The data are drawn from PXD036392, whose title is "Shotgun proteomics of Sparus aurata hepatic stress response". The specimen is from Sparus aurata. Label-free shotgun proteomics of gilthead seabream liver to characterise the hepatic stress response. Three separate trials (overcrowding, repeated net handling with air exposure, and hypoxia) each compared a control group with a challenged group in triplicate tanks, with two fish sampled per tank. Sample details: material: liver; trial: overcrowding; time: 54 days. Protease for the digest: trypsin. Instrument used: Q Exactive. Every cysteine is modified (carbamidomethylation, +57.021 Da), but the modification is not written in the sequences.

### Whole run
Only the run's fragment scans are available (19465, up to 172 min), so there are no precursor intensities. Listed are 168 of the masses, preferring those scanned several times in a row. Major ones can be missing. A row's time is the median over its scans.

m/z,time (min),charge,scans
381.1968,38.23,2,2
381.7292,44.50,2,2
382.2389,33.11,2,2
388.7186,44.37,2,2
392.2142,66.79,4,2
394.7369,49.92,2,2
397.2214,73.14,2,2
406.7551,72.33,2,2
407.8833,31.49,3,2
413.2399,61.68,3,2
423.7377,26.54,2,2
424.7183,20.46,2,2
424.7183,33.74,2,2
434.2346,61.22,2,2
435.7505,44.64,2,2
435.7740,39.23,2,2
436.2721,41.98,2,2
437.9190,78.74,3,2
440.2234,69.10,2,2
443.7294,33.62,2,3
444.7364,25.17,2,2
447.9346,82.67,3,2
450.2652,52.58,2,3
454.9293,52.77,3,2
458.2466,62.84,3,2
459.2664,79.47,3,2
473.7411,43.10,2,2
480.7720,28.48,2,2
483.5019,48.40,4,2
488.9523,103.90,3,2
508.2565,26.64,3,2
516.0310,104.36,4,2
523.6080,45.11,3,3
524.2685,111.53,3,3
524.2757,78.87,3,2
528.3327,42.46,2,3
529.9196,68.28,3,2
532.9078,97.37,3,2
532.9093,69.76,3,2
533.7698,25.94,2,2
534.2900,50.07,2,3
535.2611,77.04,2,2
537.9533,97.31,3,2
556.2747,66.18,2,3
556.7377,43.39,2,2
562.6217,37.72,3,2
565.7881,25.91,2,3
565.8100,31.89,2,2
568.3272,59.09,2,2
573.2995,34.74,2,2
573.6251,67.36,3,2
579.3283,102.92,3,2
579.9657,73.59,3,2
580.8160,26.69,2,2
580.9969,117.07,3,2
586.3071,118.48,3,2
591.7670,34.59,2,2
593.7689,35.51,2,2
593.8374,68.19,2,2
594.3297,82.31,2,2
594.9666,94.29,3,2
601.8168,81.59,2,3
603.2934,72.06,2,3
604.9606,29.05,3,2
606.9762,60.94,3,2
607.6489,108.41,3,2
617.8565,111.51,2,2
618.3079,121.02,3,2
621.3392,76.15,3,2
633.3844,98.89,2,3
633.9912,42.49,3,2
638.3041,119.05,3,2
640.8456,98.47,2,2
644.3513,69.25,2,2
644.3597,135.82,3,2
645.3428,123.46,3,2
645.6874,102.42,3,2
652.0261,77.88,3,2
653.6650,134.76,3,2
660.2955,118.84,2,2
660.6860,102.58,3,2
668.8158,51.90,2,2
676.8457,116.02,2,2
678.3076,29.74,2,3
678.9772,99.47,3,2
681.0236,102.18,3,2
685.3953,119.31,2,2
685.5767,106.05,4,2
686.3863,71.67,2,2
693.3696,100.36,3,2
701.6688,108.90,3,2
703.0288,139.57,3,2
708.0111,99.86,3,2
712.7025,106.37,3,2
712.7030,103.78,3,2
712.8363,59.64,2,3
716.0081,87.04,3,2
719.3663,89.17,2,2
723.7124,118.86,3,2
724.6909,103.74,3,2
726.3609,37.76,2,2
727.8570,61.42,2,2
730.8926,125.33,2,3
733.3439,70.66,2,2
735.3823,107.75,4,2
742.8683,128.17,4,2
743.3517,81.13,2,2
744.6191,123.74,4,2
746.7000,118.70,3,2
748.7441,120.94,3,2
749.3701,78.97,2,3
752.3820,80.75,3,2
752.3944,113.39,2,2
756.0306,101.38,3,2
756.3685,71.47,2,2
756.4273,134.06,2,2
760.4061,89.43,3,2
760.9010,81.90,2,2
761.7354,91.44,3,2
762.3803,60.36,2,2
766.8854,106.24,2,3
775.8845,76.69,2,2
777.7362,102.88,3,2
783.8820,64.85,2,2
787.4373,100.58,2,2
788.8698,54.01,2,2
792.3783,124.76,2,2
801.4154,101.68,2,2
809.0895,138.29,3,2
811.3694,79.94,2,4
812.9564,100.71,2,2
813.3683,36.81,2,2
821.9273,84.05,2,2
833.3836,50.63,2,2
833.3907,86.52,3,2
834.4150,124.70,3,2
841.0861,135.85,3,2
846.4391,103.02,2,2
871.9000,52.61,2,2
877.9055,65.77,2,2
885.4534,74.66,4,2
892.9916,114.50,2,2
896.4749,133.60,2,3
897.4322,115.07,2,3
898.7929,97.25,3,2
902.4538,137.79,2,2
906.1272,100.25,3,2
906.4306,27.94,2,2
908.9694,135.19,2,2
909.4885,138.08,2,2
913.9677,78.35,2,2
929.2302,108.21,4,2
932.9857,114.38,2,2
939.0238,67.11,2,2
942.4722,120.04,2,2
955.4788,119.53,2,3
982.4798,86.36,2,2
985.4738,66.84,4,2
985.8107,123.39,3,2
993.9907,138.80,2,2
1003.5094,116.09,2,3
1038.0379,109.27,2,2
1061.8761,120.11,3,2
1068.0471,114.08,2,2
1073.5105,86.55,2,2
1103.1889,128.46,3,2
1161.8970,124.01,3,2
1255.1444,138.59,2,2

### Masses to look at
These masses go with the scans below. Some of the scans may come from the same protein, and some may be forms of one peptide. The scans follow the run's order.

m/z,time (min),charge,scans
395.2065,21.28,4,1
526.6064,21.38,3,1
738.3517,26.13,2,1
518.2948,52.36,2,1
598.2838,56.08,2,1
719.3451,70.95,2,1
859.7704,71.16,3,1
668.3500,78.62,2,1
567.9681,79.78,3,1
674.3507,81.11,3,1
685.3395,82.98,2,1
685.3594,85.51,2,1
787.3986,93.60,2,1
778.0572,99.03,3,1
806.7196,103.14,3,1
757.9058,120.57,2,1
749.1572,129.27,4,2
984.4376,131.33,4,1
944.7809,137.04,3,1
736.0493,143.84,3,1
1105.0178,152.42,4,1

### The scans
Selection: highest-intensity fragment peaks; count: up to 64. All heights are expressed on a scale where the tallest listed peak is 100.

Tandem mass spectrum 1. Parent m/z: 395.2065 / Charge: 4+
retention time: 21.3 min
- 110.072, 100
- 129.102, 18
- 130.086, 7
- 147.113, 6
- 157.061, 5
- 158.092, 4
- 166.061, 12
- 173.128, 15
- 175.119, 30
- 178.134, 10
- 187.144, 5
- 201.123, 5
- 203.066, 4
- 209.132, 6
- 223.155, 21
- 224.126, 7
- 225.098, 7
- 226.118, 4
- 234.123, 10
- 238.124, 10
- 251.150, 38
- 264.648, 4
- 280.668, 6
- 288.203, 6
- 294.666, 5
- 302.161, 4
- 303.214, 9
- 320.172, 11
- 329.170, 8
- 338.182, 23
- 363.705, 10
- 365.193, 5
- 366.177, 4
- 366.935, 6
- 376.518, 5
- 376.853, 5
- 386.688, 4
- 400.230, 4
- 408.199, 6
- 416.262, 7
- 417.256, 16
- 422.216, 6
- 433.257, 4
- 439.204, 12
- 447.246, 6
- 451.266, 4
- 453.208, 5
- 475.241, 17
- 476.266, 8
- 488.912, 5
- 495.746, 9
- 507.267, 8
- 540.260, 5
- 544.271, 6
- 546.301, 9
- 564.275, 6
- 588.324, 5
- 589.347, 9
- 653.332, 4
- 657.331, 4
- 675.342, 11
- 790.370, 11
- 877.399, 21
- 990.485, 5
Top hit: LHSIHLSDEENKR [0.99]
Annotated peaks:
mz,ion
175.119,y(1)
303.214,y(2)
417.256,y(3)
209.132,y(3)++
546.301,y(4)
675.342,y(5)
790.370,y(6)
877.399,y(7)
439.204,y(7)++
990.485,y(8)
495.746,y(8)++
564.275,y(9)++
376.518,y(9)+++
488.912,y(12)+++
366.935,y(12)++++
251.150,b(2)
338.182,b(3)
451.266,b(4)
588.324,b(5)
294.666,b(5)++
158.092,y(1)-NH3
400.230,y(3)-NH3
264.648,y(4)-H2O++
657.331,y(5)-H2O
329.170,y(5)-H2O++
320.172,b(3)-H2O
433.257,b(4)-H2O
223.155,a(2)
173.128,int(SI-CO)
201.123,int(SI)
203.066,int(SD)
225.098,int(HS)
453.208,int(HLSD)
475.241,int(HSIH)
110.072,imm(H)
376.853,y(9)+++ isotope

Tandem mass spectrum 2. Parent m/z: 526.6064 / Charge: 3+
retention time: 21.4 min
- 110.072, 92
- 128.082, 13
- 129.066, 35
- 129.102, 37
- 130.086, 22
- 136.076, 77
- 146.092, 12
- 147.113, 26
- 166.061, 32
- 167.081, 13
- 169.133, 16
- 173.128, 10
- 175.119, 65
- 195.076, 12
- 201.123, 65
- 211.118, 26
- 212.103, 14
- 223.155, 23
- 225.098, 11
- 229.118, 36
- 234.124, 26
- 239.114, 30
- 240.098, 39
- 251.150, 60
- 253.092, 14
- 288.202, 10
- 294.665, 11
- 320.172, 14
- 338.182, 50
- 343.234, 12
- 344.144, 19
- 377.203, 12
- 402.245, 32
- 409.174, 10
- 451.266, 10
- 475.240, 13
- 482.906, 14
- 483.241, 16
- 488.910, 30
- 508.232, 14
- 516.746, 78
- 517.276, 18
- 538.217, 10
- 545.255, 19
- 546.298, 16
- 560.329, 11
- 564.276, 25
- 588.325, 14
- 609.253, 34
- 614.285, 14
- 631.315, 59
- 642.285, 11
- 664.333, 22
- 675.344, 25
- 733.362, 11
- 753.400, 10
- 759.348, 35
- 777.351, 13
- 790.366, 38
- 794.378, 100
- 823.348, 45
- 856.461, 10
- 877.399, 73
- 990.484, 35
Same neutral mass as scan 1, at another charge and at about the same time. Recurring here: scan 1's y(1), y(4), y(5), y(6), y(7), y(8), y(9)++ and y(12)+++.
Top hit: LHSIHLSDEENKR [0.99]
Annotated peaks:
mz,ion
175.119,y(1)
546.298,y(4)
675.344,y(5)
790.366,y(6)
877.399,y(7)
990.484,y(8)
564.276,y(9)++
664.333,y(11)++
488.910,y(12)+++
251.150,b(2)
338.182,b(3)
451.266,b(4)
588.325,b(5)
294.665,b(5)++
320.172,b(3)-H2O
223.155,a(2)
560.329,a(5)
475.240,int(HSIH)
110.072,imm(H)

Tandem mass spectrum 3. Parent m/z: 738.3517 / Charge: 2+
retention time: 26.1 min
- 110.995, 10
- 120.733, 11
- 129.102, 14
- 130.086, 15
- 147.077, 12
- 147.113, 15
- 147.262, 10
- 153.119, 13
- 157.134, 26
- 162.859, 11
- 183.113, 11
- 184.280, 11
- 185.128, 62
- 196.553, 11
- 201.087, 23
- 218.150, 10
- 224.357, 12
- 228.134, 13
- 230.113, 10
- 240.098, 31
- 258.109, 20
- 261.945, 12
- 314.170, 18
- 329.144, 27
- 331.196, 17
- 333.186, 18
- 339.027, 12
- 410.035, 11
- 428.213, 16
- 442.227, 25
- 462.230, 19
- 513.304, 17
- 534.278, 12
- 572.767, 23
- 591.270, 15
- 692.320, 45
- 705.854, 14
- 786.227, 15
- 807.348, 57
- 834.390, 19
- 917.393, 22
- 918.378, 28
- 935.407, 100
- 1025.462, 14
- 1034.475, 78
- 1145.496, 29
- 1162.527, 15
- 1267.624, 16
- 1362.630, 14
Top hit: IAEQVQDTEETGR [0.99]
Annotated peaks:
mz,ion
333.186,y(3)
462.230,y(4)
591.270,y(5)
692.320,y(6)
807.348,y(7)
935.407,y(8)
1034.475,y(9)
1162.527,y(10)
1362.630,y(12)
185.128,b(2)
314.170,b(3)
442.227,b(4)
917.393,y(8)-H2O
918.378,y(8)-NH3
1145.496,y(10)-NH3
572.767,y(10)-H2O++
157.134,a(2)
201.087,int(AE)
228.134,int(QV)
230.113,int(EQ-CO)
240.098,int(EQ-H2O)
258.109,int(EQ)
329.144,int(AEQ)
428.213,int(AEQV)

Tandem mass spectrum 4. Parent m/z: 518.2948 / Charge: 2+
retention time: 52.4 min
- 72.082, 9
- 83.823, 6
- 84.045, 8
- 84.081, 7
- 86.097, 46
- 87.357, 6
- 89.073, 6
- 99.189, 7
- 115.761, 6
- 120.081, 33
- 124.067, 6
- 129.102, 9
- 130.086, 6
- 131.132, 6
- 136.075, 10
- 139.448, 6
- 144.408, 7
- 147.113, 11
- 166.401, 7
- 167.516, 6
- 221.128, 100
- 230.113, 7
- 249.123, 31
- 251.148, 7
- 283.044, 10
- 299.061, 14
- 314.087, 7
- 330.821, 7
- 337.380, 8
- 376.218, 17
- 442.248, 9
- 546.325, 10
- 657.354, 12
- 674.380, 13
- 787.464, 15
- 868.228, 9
Top hit: TFIQAVTQK [0.99]
Annotated peaks:
mz,ion
147.113,y(1)
376.218,y(3)
546.325,y(5)
674.380,y(6)
787.464,y(7)
249.123,b(2)
129.102,y(1)-H2O
130.086,y(1)-NH3
657.354,y(6)-NH3
221.128,a(2)
230.113,int(TQ)
72.082,imm(V)
84.045,imm(Q-NH3)
84.081,imm(K-NH3)
86.097,imm(L/I)
120.081,imm(F)

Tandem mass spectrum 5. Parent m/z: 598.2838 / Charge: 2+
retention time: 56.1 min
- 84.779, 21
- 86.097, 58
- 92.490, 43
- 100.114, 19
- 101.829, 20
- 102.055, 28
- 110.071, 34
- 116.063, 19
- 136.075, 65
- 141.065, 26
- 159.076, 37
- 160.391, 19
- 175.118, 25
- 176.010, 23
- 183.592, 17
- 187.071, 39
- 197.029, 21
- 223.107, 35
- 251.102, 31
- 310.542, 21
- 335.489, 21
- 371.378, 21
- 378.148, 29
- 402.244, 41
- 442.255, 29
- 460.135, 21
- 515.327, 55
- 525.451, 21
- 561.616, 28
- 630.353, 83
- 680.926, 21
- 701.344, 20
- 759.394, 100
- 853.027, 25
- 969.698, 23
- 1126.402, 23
Top hit: GESYEDLVQR [0.99]
Annotated peaks:
mz,ion
175.118,y(1)
402.244,y(3)
515.327,y(4)
630.353,y(5)
759.394,y(6)
187.071,b(2)
159.076,a(2)
223.107,int(SY-CO)
251.102,int(SY)
86.097,imm(L/I)
102.055,imm(E)
136.075,imm(Y)

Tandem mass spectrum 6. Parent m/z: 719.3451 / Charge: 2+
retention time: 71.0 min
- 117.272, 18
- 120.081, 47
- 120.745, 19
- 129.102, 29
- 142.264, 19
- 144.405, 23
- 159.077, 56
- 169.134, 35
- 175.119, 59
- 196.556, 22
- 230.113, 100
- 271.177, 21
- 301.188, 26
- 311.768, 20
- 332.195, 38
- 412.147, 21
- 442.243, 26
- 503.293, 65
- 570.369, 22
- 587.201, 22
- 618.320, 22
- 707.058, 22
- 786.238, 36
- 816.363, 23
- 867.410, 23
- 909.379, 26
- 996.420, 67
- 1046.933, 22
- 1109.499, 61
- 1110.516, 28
Top hit: TGAVLSCMDGTIGR [0.99]
Annotated peaks:
mz,ion
175.119,y(1)
503.293,y(5)
618.320,y(6)
996.420,y(9)
1109.499,y(10)
159.077,b(2)
230.113,b(3)

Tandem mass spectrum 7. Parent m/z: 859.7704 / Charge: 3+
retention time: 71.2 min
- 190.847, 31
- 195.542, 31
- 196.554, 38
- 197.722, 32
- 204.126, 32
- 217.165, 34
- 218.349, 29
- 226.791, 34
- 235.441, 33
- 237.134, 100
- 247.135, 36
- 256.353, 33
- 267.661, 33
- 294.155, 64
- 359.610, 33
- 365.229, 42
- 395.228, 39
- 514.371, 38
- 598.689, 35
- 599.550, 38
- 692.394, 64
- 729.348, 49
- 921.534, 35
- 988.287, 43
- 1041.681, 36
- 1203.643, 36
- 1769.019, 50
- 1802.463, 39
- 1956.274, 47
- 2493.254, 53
Top hit: VHGVVSYGPAGMCNQVTKPTVFTK [0.60]
Annotated peaks:
mz,ion
395.228,y(3)
692.394,y(6)
921.534,y(8)
237.134,b(2)
294.155,b(3)

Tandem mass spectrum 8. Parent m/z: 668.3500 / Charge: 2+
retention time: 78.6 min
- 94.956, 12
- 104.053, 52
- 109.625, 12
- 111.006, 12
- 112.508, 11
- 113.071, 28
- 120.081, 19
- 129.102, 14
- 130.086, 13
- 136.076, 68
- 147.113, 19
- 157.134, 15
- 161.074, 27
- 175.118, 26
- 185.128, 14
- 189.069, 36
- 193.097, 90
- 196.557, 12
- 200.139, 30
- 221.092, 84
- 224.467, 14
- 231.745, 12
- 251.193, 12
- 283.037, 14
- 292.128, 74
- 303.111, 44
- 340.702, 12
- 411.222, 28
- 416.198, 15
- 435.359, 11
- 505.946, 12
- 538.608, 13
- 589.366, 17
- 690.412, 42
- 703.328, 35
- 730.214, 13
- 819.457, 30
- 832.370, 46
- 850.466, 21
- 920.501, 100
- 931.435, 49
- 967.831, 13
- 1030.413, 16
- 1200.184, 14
Top hit: GMNITETVTLTR [0.99]
Annotated peaks:
mz,ion
175.118,y(1)
589.366,y(5)
690.412,y(6)
819.457,y(7)
920.501,y(8)
189.069,b(2)
303.111,b(3)
416.198,b(4)
161.074,a(2)
104.053,imm(M)

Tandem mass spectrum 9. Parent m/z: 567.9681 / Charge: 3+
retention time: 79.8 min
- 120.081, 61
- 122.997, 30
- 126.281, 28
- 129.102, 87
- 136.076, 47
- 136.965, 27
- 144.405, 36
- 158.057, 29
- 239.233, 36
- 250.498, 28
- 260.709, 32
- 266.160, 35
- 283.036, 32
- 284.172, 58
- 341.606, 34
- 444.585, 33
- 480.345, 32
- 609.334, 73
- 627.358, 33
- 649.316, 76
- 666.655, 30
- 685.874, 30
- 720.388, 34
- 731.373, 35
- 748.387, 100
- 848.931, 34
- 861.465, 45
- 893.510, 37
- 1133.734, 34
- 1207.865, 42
Top hit: KYIEDVIMTPLDHK [0.90]
Annotated peaks:
mz,ion
284.172,y(2)
609.334,y(5)
649.316,b(5)
748.387,b(6)
861.465,b(7)
129.102,y(1)-H2O
266.160,y(2)-H2O
720.388,a(6)
136.076,imm(Y)

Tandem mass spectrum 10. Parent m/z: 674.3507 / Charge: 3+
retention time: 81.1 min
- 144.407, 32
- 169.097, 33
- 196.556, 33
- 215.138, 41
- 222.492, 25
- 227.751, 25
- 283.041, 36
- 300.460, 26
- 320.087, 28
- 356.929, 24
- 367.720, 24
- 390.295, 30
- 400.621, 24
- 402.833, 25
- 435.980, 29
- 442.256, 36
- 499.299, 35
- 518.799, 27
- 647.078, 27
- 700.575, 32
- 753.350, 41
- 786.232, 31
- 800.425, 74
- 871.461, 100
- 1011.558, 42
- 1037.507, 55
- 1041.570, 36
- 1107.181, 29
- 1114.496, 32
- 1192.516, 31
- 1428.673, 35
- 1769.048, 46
Top hit: RTIQTAEALGVQYEQWK [0.90]
Annotated peaks:
mz,ion
753.350,y(5)
1037.507,y(8)
499.299,b(4)
800.425,b(7)
871.461,b(8)
1041.570,b(10)

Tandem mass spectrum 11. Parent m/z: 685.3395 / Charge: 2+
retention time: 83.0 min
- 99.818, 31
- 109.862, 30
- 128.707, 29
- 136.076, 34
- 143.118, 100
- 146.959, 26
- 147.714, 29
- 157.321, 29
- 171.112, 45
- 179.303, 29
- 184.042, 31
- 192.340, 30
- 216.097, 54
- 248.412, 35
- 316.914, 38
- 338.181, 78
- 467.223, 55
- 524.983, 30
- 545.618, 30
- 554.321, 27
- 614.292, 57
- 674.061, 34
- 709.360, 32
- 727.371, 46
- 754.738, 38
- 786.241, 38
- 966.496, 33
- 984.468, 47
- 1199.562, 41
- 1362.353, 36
Top hit: GISQEQLFEYR [0.99]
Annotated peaks:
mz,ion
338.181,y(2)
467.223,y(3)
614.292,y(4)
727.371,y(5)
984.468,y(7)
1199.562,y(9)
171.112,b(2)
709.360,y(5)-H2O
143.118,a(2)
216.097,int(SQ)
136.076,imm(Y)

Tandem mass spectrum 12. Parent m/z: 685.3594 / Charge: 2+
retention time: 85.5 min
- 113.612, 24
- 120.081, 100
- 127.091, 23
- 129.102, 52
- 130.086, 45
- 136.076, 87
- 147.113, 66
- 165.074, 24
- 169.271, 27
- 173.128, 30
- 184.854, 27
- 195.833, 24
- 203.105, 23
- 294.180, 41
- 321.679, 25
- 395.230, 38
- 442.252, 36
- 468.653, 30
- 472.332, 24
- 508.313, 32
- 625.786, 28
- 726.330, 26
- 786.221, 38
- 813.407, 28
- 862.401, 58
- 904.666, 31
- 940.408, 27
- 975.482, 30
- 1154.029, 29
Top hit: SLADRGFDITFK [0.90]
Annotated peaks:
mz,ion
147.113,y(1)
294.180,y(2)
395.230,y(3)
508.313,y(4)
862.401,b(8)
975.482,b(9)
129.102,y(1)-H2O
130.086,y(1)-NH3
173.128,a(2)
120.081,imm(F)

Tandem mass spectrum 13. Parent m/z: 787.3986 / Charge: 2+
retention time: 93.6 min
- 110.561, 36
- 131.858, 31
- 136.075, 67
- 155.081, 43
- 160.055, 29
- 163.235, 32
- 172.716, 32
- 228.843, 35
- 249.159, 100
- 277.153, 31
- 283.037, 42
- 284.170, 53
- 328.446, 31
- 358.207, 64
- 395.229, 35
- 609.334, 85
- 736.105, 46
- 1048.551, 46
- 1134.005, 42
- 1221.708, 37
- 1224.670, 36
Top hit: YIEDVIMTPLDHK [0.90]
Annotated peaks:
mz,ion
284.170,y(2)
609.334,y(5)
277.153,b(2)
249.159,a(2)
136.075,imm(Y)

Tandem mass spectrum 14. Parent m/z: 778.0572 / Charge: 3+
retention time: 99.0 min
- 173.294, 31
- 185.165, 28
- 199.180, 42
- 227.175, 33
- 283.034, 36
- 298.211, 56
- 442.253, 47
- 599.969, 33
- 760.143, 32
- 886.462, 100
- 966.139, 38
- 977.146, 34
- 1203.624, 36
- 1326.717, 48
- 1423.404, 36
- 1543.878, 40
Top hit: ILAFPSNQFGNQEPGNETQIK [0.60]
Annotated peaks:
mz,ion
886.462,y(8)
227.175,b(2)
298.211,b(3)
199.180,a(2)

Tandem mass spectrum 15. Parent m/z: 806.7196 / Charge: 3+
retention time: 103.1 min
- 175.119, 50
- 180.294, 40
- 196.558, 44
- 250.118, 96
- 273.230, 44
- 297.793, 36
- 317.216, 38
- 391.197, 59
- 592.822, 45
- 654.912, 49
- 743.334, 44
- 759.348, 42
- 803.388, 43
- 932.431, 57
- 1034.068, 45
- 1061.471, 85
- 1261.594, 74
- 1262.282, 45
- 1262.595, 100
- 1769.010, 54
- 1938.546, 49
Top hit: NYIEPGNQIQSLEEEEELQR [0.90]
Annotated peaks:
mz,ion
175.119,y(1)
803.388,y(6)
932.431,y(7)
1061.471,y(8)
1261.594,y(10)
391.197,b(3)
250.118,a(2)
1262.595,y(10) isotope

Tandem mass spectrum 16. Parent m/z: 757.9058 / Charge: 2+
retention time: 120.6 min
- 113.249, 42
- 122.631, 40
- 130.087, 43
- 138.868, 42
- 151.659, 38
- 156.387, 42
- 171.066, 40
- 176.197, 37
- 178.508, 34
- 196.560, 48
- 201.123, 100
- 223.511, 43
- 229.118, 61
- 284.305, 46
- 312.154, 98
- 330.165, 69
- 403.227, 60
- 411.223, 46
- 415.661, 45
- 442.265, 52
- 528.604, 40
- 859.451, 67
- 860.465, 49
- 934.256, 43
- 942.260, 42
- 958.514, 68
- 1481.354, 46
Top hit: DLTVQVLEDVNAAK [0.90]
Annotated peaks:
mz,ion
403.227,y(4)
859.451,y(8)
958.514,y(9)
229.118,b(2)
330.165,b(3)
130.087,y(1)-NH3
312.154,b(3)-H2O
411.223,b(4)-H2O
201.123,a(2)
442.265,int(LTVQ)

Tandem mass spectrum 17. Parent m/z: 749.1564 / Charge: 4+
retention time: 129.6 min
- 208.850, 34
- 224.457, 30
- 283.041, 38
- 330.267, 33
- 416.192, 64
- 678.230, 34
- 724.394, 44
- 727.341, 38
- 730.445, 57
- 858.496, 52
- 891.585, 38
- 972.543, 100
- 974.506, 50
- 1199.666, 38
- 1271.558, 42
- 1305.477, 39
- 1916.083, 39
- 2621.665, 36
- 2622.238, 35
Top hit: GLAHTGGTLDKLESIPGFNINQSAAQILK [0.60]
Annotated peaks:
mz,ion
730.445,y(7)
858.496,y(8)
972.543,y(9)
1199.666,y(11)
416.192,int(PGFN)

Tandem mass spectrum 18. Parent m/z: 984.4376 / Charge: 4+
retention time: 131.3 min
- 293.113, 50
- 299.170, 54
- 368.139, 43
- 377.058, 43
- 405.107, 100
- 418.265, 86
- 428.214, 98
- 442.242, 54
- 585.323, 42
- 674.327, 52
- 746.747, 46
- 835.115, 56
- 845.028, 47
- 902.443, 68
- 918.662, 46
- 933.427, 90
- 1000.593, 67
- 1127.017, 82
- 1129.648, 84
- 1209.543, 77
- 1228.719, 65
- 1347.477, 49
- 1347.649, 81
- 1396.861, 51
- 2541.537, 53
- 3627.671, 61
Top hit: ALNEIDAGVCEDMTYEEIQENYPEEFALRDQDK [0.60]
Annotated peaks:
mz,ion
1347.649,y(11)
674.327,y(11)++
1127.017,y(18)++
299.170,b(3)
428.214,b(4)
405.107,int(CED)

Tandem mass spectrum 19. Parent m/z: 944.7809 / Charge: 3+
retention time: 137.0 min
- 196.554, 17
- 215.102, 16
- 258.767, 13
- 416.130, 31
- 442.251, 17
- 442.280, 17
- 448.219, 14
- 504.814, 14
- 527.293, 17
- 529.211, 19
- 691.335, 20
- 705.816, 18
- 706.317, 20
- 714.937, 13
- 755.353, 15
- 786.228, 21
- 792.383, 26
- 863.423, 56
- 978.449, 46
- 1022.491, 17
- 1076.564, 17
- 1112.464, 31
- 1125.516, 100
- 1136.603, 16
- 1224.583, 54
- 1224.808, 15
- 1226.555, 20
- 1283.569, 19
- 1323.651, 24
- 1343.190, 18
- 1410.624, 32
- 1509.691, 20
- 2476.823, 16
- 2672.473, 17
Top hit: DVSDYFNRDLGQVVVFDATNTTAER [0.90]
Annotated peaks:
mz,ion
691.335,y(6)
792.383,y(7)
863.423,y(8)
978.449,y(9)
1125.516,y(10)
1224.583,y(11)
1323.651,y(12)
215.102,b(2)
1112.464,b(9)
1410.624,b(12)
705.816,b(12)++
1509.691,b(13)
755.353,b(13)++
706.317,b(12)++ isotope

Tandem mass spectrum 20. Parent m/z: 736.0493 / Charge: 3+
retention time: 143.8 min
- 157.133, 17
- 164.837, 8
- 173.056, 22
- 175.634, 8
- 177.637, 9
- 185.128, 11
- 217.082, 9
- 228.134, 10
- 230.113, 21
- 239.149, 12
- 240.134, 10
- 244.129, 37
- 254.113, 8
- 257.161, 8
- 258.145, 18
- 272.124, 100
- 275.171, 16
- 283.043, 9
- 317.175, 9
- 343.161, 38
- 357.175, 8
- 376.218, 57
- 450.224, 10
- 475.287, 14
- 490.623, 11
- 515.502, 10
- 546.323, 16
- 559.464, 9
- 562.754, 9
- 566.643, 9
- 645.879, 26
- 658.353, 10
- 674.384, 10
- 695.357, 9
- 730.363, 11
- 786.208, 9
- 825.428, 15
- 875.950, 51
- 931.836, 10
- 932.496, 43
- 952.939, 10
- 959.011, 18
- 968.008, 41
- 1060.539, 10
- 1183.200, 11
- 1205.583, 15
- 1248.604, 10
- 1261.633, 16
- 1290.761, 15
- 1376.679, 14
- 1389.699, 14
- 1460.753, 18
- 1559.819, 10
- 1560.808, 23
Compared with scan 4, the neutral mass is about 1170.55 Da heavier. Recurring here: scan 4's y(3), y(5) and y(6).
Top hit: DGVALTDEDVRTFIQAVTQK [0.99]
Annotated peaks:
mz,ion
275.171,y(2)
376.218,y(3)
475.287,y(4)
546.323,y(5)
674.384,y(6)
1290.761,y(11)
645.879,y(11)++
825.428,y(14)++
875.950,y(15)++
932.496,y(16)++
968.008,y(17)++
173.056,b(2)
272.124,b(3)
343.161,b(4)
257.161,y(2)-H2O
258.145,y(2)-NH3
959.011,y(17)-H2O++
254.113,b(3)-H2O
244.129,a(3)
157.133,int(AL-CO)
185.128,int(AL)
217.082,int(TD)
228.134,int(GVA)
230.113,int(TQ)

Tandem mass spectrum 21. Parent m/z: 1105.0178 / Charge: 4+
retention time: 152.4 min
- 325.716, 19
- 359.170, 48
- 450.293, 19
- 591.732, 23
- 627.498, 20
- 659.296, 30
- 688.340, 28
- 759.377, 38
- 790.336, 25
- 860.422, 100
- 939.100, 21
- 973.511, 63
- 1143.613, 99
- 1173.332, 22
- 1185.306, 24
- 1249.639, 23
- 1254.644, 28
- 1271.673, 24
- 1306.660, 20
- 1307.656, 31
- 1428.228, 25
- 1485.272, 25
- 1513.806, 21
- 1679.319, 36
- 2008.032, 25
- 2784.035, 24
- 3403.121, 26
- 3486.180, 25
Top hit: AAPFNNWMEGAMEDLQDMFIVHNIEEIQGLITAHEQFK [0.60]
Annotated peaks:
mz,ion
688.340,y(5)
759.377,y(6)
860.422,y(7)
973.511,y(8)
1143.613,y(10)
1271.673,y(11)
1513.806,y(13)
1306.660,y(22)++
1254.644,y(11)-NH3
359.170,int(PFN)
659.296,int(PFNNW)
790.336,int(PFNNWM)

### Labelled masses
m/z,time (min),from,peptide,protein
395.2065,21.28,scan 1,LHSIHLSDEENKR,PTS
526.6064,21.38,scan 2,LHSIHLSDEENKR,PTS
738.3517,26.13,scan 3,IAEQVQDTEETGR,MMS19
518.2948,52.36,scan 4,TFIQAVTQK,TYMP
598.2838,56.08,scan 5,GESYEDLVQR,"6-phosphofructo-2-kinase/fructose-2, 6-bisphosphatase (Q9YGX7)"
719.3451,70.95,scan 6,TGAVLSCMDGTIGR,TYMP
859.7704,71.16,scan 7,VHGVVSYGPAGMCNQVTKPTVFTK (uncertain),"Elastase-1-like (A0A671XNM8), if the peptide is right"
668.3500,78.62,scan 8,GMNITETVTLTR,TYMP
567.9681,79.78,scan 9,KYIEDVIMTPLDHK,PTS
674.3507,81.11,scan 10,RTIQTAEALGVQYEQWK,"6-phosphofructo-2-kinase/fructose-2, 6-bisphosphatase (Q9YGX7)"
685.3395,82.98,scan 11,GISQEQLFEYR,ACTN4
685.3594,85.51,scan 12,SLADRGFDITFK,DDOST
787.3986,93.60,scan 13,YIEDVIMTPLDHK,PTS
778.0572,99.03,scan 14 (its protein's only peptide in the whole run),ILAFPSNQFGNQEPGNETQIK (uncertain),"GPX4a, if the peptide is right (rests on one peptide)"
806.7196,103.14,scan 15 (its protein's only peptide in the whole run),NYIEPGNQIQSLEEEEELQR,si:dkey-28b4.8 (rests on one peptide)
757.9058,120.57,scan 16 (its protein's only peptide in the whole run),DLTVQVLEDVNAAK,tmem176 (rests on one peptide)
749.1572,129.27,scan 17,GLAHTGGTLDKLESIPGFNINQSAAQILK (uncertain),"TYMP, if the peptide is right"
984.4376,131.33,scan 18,ALNEIDAGVCEDMTYEEIQENYPEEFALRDQDK (uncertain),"6-phosphofructo-2-kinase/fructose-2, 6-bisphosphatase (Q9YGX7), if the peptide is right"
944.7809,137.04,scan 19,DVSDYFNRDLGQVVVFDATNTTAER,"6-phosphofructo-2-kinase/fructose-2, 6-bisphosphatase (Q9YGX7)"
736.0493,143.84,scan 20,DGVALTDEDVRTFIQAVTQK,TYMP
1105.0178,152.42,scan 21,AAPFNNWMEGAMEDLQDMFIVHNIEEIQGLITAHEQFK (uncertain),"ACTN4, if the peptide is right"

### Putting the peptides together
- Scans 1, 2, 9 and 13: 3 peptides of 6-pyruvoyl tetrahydrobiopterin synthase (PTS, A0A671V752). These scans cover residues 29-41 and 81-94 of its 148 residues.
- Scans 4, 6, 8 and 20: 4 peptides of Thymidine phosphorylase (TYMP, A0A671W724). These scans cover residues 47-66, 84-95 and 268-281 of its 483 residues. Scan 17 may belong here too.
- Scans 5, 10 and 19: 3 peptides of 6-phosphofructo-2-kinase/fructose-2, 6-bisphosphatase (Q9YGX7). These scans cover residues 114-138, 307-323 and 364-373 of its 470 residues. Scan 18 may belong here too.